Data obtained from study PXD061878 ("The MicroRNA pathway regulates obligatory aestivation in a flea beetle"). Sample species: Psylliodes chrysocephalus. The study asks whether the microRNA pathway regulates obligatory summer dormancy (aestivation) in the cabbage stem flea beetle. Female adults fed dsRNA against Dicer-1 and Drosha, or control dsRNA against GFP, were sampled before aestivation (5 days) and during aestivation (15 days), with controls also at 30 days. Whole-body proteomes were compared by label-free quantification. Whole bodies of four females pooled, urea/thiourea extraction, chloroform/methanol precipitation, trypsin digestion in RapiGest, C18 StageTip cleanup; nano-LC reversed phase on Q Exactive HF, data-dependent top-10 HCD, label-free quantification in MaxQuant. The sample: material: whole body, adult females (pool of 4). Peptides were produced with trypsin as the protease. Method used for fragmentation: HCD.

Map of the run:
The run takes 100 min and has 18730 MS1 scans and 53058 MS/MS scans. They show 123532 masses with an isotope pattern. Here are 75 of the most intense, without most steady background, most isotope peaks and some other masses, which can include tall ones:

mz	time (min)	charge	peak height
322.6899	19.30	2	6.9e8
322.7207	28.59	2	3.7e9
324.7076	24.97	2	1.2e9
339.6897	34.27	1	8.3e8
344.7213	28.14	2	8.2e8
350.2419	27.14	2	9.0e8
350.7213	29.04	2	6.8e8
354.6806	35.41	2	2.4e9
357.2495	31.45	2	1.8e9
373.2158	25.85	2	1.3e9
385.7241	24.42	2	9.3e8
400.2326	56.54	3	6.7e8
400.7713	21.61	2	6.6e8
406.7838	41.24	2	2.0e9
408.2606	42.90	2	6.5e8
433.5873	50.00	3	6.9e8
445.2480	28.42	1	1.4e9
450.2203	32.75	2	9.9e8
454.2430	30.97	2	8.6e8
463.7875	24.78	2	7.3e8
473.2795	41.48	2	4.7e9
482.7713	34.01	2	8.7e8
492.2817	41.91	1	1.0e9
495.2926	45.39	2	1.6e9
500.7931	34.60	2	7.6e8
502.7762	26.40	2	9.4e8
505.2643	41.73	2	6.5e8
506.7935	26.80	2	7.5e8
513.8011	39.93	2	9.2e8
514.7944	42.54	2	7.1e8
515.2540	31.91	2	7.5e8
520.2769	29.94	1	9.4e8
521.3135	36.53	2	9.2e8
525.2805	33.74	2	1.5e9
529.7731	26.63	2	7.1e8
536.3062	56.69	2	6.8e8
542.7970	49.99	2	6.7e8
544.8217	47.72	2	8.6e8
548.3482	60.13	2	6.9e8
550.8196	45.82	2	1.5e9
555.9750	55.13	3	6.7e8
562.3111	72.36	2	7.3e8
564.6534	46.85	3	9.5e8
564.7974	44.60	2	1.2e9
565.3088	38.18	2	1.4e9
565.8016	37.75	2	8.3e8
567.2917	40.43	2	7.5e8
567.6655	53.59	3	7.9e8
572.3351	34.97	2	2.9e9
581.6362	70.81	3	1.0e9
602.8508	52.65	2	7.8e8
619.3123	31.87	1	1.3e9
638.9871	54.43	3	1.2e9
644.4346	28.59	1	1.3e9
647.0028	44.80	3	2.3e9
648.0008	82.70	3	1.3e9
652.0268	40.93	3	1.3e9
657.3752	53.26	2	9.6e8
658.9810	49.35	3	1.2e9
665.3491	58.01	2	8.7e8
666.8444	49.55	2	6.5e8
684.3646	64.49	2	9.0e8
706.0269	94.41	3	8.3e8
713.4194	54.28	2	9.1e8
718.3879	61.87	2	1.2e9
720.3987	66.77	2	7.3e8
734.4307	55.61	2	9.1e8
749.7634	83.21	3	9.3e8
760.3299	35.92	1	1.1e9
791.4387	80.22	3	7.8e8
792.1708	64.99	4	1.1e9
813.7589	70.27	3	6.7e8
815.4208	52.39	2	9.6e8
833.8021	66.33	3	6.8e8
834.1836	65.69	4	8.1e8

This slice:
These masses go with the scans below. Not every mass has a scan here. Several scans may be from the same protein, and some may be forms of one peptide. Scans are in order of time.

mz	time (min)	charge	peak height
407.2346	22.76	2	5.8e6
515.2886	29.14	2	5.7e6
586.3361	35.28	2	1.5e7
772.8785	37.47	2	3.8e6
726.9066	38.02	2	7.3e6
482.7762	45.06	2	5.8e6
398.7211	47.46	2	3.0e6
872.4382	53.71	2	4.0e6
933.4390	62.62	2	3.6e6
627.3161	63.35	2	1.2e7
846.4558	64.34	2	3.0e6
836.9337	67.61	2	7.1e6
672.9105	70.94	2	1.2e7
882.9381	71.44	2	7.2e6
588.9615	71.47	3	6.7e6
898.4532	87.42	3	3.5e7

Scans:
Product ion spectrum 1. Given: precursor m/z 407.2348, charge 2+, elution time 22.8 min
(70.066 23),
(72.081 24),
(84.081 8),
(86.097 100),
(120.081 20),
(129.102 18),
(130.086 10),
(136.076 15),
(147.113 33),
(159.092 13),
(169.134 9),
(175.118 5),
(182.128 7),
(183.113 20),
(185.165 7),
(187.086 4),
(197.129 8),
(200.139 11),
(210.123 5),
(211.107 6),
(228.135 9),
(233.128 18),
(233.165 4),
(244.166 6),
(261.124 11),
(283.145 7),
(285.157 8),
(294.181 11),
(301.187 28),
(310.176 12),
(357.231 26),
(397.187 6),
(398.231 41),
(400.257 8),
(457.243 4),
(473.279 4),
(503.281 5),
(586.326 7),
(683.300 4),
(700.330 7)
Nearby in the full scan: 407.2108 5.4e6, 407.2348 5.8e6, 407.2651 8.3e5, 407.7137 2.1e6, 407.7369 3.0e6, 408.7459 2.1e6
Hits:
1. QVWVGPK [firm]
Peak annotations: 147.113 y1; 244.166 y2; 301.187 y3; 400.257 y4; 228.135 b2; 129.102 y1-H2O; 130.086 y1-NH3; 285.157 y5-NH3^2+; 210.123 b2-H2O; 211.107 b2-NH3; 397.187 b3-NH3; 200.139 a2; 398.231 precursor-H2O^2+; 70.066 Imm-P; 72.081 Imm-V; 84.081 Imm-K-NH3; 159.092 Imm-W

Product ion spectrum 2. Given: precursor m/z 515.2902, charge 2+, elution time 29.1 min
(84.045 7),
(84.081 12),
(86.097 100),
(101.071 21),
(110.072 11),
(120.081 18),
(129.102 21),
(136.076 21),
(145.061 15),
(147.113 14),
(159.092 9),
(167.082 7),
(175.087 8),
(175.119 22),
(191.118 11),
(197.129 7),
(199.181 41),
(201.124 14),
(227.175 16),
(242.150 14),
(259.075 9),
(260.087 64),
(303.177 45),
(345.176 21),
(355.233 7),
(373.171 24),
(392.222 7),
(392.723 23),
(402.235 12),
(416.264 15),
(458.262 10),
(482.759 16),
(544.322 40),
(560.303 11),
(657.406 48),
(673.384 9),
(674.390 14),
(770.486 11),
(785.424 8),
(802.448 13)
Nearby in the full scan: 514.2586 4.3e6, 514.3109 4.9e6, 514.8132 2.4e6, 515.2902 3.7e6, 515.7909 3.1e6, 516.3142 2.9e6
Hits:
1. SGDIIQLQR [firm]
Peak annotations: 175.119 y1; 303.177 y2; 416.264 y3; 544.322 y4; 657.406 y5; 770.486 y6; 145.061 b2; 260.087 b3; 373.171 b4; 345.176 a4; 199.181 internal II-CO; 227.175 internal II; 242.150 internal IQ; 355.233 internal IIQ; 84.045 Imm-Q-NH3; 86.097 Imm-L/I; 101.071 Imm-Q

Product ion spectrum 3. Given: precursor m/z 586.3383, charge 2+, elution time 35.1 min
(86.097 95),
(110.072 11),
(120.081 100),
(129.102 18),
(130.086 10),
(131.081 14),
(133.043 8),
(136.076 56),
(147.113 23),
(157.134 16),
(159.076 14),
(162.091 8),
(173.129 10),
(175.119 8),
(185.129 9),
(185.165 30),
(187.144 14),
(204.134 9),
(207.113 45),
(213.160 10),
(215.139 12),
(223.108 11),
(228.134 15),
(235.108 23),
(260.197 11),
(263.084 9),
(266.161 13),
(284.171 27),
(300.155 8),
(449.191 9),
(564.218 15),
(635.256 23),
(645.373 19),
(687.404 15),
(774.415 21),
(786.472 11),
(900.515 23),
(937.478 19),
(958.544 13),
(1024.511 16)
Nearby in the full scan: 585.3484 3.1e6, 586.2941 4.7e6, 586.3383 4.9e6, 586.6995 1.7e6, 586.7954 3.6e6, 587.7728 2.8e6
Hits:
1. SAINVNAEIIK [firm]
Peak annotations: 147.113 y1; 260.197 y2; 687.404 y6; 786.472 y7; 900.515 y8; 159.076 b2; 129.102 y1-H2O; 130.086 y1-NH3; 131.081 a2; 86.097 Imm-L/I
Probable co-eluting peptide: FSYETFIHK (2+), giving 235.108 b2; 284.171 y2; 645.373 y5; 774.415 y6; 937.478 y7; 1024.511 y8

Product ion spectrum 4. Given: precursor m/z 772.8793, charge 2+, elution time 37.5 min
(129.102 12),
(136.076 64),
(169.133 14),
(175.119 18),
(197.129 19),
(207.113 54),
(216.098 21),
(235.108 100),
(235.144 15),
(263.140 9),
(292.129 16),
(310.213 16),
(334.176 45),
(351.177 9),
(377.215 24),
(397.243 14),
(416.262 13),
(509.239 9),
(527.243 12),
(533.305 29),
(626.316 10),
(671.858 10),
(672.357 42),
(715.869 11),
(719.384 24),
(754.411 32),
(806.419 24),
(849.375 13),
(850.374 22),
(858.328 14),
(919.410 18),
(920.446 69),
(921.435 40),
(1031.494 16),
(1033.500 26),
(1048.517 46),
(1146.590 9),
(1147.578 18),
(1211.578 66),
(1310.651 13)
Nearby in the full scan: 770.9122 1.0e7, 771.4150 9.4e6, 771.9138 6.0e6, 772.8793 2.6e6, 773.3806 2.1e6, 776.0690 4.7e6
Hits:
1. AYVYQNSWGVTTR [firm]
Peak annotations: 175.119 y1; 377.215 y3; 533.305 y5; 719.384 y6; 806.419 y7; 1048.517 y9; 1211.578 y10; 1310.651 y11; 235.108 b2; 334.176 b3; 1031.494 y9-NH3; 207.113 a2; 235.144 internal YV-CO; 263.140 internal YV; 292.129 internal YQ; 136.076 Imm-Y

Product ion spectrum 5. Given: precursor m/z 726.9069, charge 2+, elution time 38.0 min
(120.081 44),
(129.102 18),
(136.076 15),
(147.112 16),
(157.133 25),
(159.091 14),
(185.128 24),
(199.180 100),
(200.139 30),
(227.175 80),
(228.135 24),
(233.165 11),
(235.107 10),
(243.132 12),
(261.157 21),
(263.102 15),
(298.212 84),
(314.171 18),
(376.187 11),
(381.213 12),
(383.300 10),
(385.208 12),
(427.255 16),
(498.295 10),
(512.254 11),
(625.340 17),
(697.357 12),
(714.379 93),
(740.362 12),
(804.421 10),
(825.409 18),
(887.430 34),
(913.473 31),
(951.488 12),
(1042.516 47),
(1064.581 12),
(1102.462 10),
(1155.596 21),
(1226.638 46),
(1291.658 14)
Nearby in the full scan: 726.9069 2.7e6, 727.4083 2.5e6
Hits:
1. IIAIEAQPNLENK [firm]
Peak annotations: 147.112 y1; 261.157 y2; 714.379 y6; 913.473 y8; 1042.516 y9; 1155.596 y10; 1226.638 y11; 227.175 b2; 298.212 b3; 129.102 y1-H2O; 697.357 y6-NH3; 825.409 y7-NH3; 199.180 a2; 157.133 internal IA-CO; 185.128 internal IA; 200.139 internal NL-CO; 228.135 internal NL; 243.132 internal IE; 314.171 internal AIE; 385.208 internal AIEA; 427.255 internal IAIE

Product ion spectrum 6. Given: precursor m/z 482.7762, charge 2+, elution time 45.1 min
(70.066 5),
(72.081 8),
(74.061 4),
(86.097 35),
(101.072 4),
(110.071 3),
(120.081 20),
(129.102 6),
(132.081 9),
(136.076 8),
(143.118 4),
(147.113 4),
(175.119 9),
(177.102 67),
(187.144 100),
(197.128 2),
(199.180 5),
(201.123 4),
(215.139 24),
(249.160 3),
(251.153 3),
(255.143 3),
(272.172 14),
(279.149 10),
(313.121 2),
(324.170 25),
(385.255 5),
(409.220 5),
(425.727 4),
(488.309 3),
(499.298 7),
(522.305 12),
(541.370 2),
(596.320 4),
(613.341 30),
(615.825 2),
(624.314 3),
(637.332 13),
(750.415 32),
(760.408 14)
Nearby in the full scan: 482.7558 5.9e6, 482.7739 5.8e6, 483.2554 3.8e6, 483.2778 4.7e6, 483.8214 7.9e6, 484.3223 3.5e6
Hits:
1. TILDLYAR [firm]
Peak annotations: 175.119 y1; 409.220 y3; 522.305 y4; 637.332 y5; 750.415 y6; 215.139 b2; 197.128 b2-H2O; 74.061 a1; 187.144 a2; 86.097 Imm-L/I; 136.076 Imm-Y

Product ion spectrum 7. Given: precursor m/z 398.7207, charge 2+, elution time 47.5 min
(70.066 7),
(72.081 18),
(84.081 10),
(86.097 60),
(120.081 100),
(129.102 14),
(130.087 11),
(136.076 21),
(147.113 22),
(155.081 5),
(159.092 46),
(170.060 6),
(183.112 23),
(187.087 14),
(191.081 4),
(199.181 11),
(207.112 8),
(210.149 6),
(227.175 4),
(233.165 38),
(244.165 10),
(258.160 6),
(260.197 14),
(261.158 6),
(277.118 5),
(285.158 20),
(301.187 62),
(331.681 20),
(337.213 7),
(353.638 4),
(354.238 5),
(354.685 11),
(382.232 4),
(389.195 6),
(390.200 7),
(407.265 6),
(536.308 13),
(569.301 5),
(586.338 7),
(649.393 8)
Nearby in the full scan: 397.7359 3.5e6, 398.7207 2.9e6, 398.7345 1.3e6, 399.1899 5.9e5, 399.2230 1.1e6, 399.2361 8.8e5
Relative to scan 1, this peptide measures about 17.03 Da lighter. Recurring here: that scan's y1, y2 and y3.
Hits:
1. [Gln->pyro-Glu]-QVWVGPK [good]
Peak annotations: 147.113 y1; 244.165 y2; 301.187 y3; 586.338 y5; 129.102 y1-H2O; 130.087 y1-NH3; 569.301 y5-NH3; 285.158 y5-NH3^2+; 183.112 a2; 390.200 precursor-NH3^2+; 70.066 Imm-P; 72.081 Imm-V; 84.081 Imm-K-NH3; 159.092 Imm-W

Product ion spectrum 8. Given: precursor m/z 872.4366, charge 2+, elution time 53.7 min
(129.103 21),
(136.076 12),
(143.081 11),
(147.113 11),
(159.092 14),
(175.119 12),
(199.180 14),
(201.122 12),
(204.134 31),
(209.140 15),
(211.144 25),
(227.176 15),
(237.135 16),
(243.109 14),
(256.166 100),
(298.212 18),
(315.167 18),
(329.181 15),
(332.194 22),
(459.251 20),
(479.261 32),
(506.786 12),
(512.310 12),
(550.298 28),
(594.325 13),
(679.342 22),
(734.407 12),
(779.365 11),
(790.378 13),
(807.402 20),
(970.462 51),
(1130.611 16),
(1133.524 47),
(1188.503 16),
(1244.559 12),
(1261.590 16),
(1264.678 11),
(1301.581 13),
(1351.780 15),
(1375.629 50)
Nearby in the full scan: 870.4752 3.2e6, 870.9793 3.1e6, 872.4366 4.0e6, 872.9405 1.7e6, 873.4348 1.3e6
Hits:
1. AALLNQYYQEAFQGK [firm]
Peak annotations: 147.113 y1; 204.134 y2; 332.194 y3; 479.261 y4; 550.298 y5; 679.342 y6; 807.402 y7; 970.462 y8; 1133.524 y9; 1261.590 y10; 1375.629 y11; 143.081 b2; 256.166 b3; 129.103 y1-H2O; 315.167 y3-NH3; 790.378 y7-NH3; 1244.559 y10-NH3; 594.325 b6-NH3; 199.180 internal LL-CO; 227.176 internal LL; 243.109 internal NQ; 298.212 internal ALL; 136.076 Imm-Y

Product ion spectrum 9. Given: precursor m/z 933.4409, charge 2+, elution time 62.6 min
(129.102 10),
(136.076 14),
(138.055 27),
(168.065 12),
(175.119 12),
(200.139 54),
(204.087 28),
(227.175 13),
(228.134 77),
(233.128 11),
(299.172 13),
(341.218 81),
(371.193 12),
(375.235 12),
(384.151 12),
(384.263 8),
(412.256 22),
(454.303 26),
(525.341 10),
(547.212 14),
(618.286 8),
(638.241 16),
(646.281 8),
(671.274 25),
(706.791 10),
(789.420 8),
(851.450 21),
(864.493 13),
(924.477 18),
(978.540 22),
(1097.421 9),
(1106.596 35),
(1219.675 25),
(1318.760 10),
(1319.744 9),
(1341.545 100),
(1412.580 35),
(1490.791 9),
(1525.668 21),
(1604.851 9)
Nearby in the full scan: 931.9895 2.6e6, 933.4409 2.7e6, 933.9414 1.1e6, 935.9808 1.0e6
Hits:
1. NIILAPFC[Carbamidomethyl]GEISC[Carbamidomethyl]EDK [good]
Peak annotations: 638.241 y5; 1097.421 y9; 1341.545 y11; 671.274 y11^2+; 1412.580 y12; 706.791 y12^2+; 1525.668 y13; 228.134 b2; 341.218 b3; 454.303 b4; 525.341 b5; 129.102 y1-H2O; 200.139 a2; 227.175 internal II
Probable co-eluting peptide: YPNGDVIQNGATFLSIR (2+), giving 175.119 y1; 375.235 y3; 547.212 b5; 646.281 b6; 864.493 y8; 978.540 y9; 1106.596 y10; 1219.675 y11; 1490.791 y14

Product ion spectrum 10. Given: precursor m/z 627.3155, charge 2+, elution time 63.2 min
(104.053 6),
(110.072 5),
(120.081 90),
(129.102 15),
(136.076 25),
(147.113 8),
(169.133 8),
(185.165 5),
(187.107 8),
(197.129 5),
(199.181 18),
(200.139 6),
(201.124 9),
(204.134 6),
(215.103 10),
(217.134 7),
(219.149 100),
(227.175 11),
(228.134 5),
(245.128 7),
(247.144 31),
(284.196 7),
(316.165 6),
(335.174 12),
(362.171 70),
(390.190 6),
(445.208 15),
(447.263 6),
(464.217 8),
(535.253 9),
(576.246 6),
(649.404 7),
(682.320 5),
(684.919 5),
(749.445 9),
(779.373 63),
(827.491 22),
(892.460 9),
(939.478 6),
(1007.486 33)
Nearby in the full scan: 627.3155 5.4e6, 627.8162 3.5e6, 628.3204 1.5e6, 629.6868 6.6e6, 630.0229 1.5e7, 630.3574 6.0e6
Hits:
1. FVDLPFAEMGK [firm]
Peak annotations: 147.113 y1; 204.134 y2; 335.174 y3; 464.217 y4; 535.253 y5; 682.320 y6; 779.373 y7; 390.190 y7^2+; 892.460 y8; 1007.486 y9; 247.144 b2; 362.171 b3; 129.102 y1-H2O; 187.107 y2-NH3; 219.149 a2; 215.103 internal VD; 217.134 internal PF-CO; 245.128 internal PF; 316.165 internal PFA; 445.208 internal PFAE; 576.246 internal PFAEM; 104.053 Imm-M; 120.081 Imm-F

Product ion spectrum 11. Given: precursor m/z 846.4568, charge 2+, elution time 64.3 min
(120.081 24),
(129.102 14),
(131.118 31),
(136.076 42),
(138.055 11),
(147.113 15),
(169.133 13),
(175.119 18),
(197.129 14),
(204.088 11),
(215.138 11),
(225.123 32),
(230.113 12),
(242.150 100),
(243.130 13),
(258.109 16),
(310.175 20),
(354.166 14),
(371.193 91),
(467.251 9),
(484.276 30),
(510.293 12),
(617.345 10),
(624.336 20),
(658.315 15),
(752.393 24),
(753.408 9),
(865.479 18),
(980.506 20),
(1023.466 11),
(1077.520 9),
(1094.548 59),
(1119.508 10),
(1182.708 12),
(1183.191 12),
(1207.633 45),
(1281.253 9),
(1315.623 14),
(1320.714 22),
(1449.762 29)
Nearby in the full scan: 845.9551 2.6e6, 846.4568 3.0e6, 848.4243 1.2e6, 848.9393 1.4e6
Hits:
1. LQELLNDIQNSLYK with an M+1 precursor [firm]
Peak annotations: 147.113 y1; 310.175 y2; 510.293 y4; 624.336 y5; 752.393 y6; 865.479 y7; 980.506 y8; 1094.548 y9; 1207.633 y10; 1320.714 y11; 1449.762 y12; 242.150 b2; 371.193 b3; 484.276 b4; 129.102 y1-H2O; 1077.520 y9-NH3; 225.123 b2-NH3; 354.166 b3-NH3; 467.251 b4-NH3; 230.113 internal QE-CO; 258.109 internal QE; 136.076 Imm-Y

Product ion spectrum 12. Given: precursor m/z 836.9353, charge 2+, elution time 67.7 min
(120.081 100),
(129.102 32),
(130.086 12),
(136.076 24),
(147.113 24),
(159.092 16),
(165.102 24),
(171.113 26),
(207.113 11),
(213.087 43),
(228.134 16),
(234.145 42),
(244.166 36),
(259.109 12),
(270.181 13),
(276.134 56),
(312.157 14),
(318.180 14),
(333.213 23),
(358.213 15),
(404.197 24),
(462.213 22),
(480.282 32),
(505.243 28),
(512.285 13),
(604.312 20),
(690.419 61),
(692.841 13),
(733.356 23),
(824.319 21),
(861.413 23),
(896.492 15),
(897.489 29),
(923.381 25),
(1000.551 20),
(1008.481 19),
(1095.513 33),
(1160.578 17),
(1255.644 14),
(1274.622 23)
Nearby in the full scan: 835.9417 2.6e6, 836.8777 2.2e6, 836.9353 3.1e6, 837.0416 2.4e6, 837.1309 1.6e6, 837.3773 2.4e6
Hits:
1. LGVQNC[Carbamidomethyl]YFPIFVSK with an M+1 precursor [firm]
Peak annotations: 147.113 y1; 234.145 y2; 333.213 y3; 480.282 y4; 690.419 y6; 1000.551 y8; 1160.578 y9; 1274.622 y10; 171.113 b2; 270.181 b3; 512.285 b5; 129.102 y1-H2O; 130.086 y1-NH3; 692.841 y11-H2O^2+; 228.134 internal VQ; 358.213 internal FPI; 120.081 Imm-F; 136.076 Imm-Y

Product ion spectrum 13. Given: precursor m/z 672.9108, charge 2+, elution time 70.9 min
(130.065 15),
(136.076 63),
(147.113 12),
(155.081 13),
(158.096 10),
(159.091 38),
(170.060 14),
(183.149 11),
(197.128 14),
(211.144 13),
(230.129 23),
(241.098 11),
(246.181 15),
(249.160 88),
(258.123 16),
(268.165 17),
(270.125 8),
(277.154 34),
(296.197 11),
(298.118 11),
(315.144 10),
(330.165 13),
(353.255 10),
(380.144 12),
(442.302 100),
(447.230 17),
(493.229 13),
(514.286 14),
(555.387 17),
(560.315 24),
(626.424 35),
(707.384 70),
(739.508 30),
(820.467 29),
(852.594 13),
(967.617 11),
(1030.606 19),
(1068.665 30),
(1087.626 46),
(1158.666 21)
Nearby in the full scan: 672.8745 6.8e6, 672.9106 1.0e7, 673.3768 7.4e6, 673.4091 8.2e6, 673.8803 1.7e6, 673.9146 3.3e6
Hits:
1. IYTDLLAIPVVK [firm]
Peak annotations: 147.113 y1; 246.181 y2; 442.302 y4; 555.387 y5; 626.424 y6; 739.508 y7; 852.594 y8; 967.617 y9; 1068.665 y10; 277.154 b2; 493.229 b4; 249.160 a2; 183.149 internal IP-CO; 197.128 internal PV; 211.144 internal IP; 296.197 internal PVV; 330.165 internal TDL; 380.144 internal YTD; 136.076 Imm-Y
Probable co-eluting peptide: WAGPLIFITGNR (2+), giving 258.123 b2; 315.144 b3; 447.230 y4; 560.315 y5; 707.384 y6; 820.467 y7; 1030.606 y9; 1087.626 y10; 1158.666 y11

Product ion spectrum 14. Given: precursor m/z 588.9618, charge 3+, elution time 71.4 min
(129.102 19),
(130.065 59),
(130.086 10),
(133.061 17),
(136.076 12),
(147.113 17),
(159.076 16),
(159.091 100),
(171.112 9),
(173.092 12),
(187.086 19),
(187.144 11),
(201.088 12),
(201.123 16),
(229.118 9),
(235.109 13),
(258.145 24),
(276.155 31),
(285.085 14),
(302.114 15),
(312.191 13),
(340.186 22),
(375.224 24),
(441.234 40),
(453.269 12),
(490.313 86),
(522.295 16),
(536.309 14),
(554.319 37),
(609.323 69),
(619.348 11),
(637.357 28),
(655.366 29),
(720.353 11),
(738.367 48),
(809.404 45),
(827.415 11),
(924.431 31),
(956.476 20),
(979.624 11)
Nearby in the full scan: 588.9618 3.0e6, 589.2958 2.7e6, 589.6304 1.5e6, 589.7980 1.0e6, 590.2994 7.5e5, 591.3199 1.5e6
Hits:
1. TPLELTWDAESFVEK [firm]
Peak annotations: 147.113 y1; 276.155 y2; 375.224 y3; 522.295 y4; 609.323 y5; 738.367 y6; 809.404 y7; 924.431 y8; 312.191 b3; 441.234 b4; 554.319 b5; 655.366 b6; 956.476 b8; 129.102 y1-H2O; 130.086 y1-NH3; 258.145 y2-H2O; 720.353 y6-H2O; 536.309 b5-H2O; 637.357 b6-H2O; 171.112 a2; 173.092 internal AE-CO; 201.088 internal AE; 201.123 internal VE-CO; 229.118 internal VE; 235.109 internal SF; 302.114 internal WD; 340.186 internal PLE; 453.269 internal PLEL; 159.091 Imm-W

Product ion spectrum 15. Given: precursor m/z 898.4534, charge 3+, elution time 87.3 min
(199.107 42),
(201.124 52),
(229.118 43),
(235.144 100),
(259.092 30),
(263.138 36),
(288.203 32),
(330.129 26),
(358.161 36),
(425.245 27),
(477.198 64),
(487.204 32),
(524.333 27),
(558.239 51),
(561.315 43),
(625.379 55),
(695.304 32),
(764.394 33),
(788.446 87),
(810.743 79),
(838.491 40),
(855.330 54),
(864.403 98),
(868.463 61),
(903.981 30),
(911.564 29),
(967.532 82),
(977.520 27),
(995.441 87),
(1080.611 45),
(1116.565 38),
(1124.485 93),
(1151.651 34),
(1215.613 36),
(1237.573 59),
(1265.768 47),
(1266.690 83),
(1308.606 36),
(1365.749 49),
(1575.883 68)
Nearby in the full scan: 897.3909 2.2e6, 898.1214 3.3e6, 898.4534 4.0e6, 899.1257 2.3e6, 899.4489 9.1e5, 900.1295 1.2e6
Hits:
1. VYPTYDFAC[Carbamidomethyl]PIVDAIENVTHVLR with an M+1 precursor [firm]
Peak annotations: 288.203 y2; 524.333 y4; 625.379 y5; 838.491 y7; 967.532 y8; 1080.611 y9; 1151.651 y10; 1266.690 y11; 1365.749 y12; 1575.883 y14; 788.446 y14^2+; 868.463 y15^2+; 903.981 y16^2+; 977.520 y17^2+; 1116.565 y19^2+; 1215.613 y21^2+; 810.743 y21^3+; 263.138 b2; 235.144 a2; 199.107 internal PT; 201.124 internal VT; 477.198 internal PTYD; 695.304 internal PTYDFA

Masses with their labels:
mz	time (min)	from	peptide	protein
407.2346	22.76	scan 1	QVWVGPK	Bifunctional glutamate/proline--tRNA ligase (A0A9P0GDY6)
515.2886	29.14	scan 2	SGDIIQLQR	Bifunctional glutamate/proline--tRNA ligase (A0A9P0GDY6)
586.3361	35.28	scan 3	SAINVNAEIIK	Bifunctional glutamate/proline--tRNA ligase (A0A9P0GDY6)
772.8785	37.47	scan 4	AYVYQNSWGVTTR	Bifunctional glutamate/proline--tRNA ligase (A0A9P0GDY6)
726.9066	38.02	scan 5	IIAIEAQPNLENK	Bifunctional glutamate/proline--tRNA ligase (A0A9P0GDY6)
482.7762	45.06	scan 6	TILDLYAR	Bifunctional glutamate/proline--tRNA ligase (A0A9P0GDY6)
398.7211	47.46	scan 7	[Gln->pyro-Glu]-QVWVGPK	Bifunctional glutamate/proline--tRNA ligase (A0A9P0GDY6)
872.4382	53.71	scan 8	AALLNQYYQEAFQGK	Bifunctional glutamate/proline--tRNA ligase (A0A9P0GDY6)
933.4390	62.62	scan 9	NIILAPFC[Carbamidomethyl]GEISC[Carbamidomethyl]EDK	Bifunctional glutamate/proline--tRNA ligase (A0A9P0GDY6)
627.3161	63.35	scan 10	FVDLPFAEMGK	Bifunctional glutamate/proline--tRNA ligase (A0A9P0GDY6)
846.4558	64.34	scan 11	LQELLNDIQNSLYK with an M+1 precursor	Bifunctional glutamate/proline--tRNA ligase (A0A9P0GDY6)
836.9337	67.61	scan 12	LGVQNC[Carbamidomethyl]YFPIFVSK with an M+1 precursor	Bifunctional glutamate/proline--tRNA ligase (A0A9P0GDY6)
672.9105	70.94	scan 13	IYTDLLAIPVVK	Bifunctional glutamate/proline--tRNA ligase (A0A9P0GDY6)
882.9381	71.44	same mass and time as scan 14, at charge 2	TPLELTWDAESFVEK	Bifunctional glutamate/proline--tRNA ligase (A0A9P0GDY6)
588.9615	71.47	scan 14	TPLELTWDAESFVEK	Bifunctional glutamate/proline--tRNA ligase (A0A9P0GDY6)
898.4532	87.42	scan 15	VYPTYDFAC[Carbamidomethyl]PIVDAIENVTHVLR with an M+1 precursor	Bifunctional glutamate/proline--tRNA ligase (A0A9P0GDY6)

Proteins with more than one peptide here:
- Scans 1, 2, 3, 4, 5, 6, 7, 8, 9, 10, 11, 12, 13, 14 and 15: 14 peptides of Bifunctional glutamate/proline--tRNA ligase (PSYICH_LOCUS12295, A0A9P0GDY6). These scans cover residues 27-41, 194-204, 224-238, 380-402, 550-556, 593-605, 672-680, 742-752, 1193-1206, 1310-1329, 1387-1399, 1522-1535 and 1562-1577 of its 1637 residues.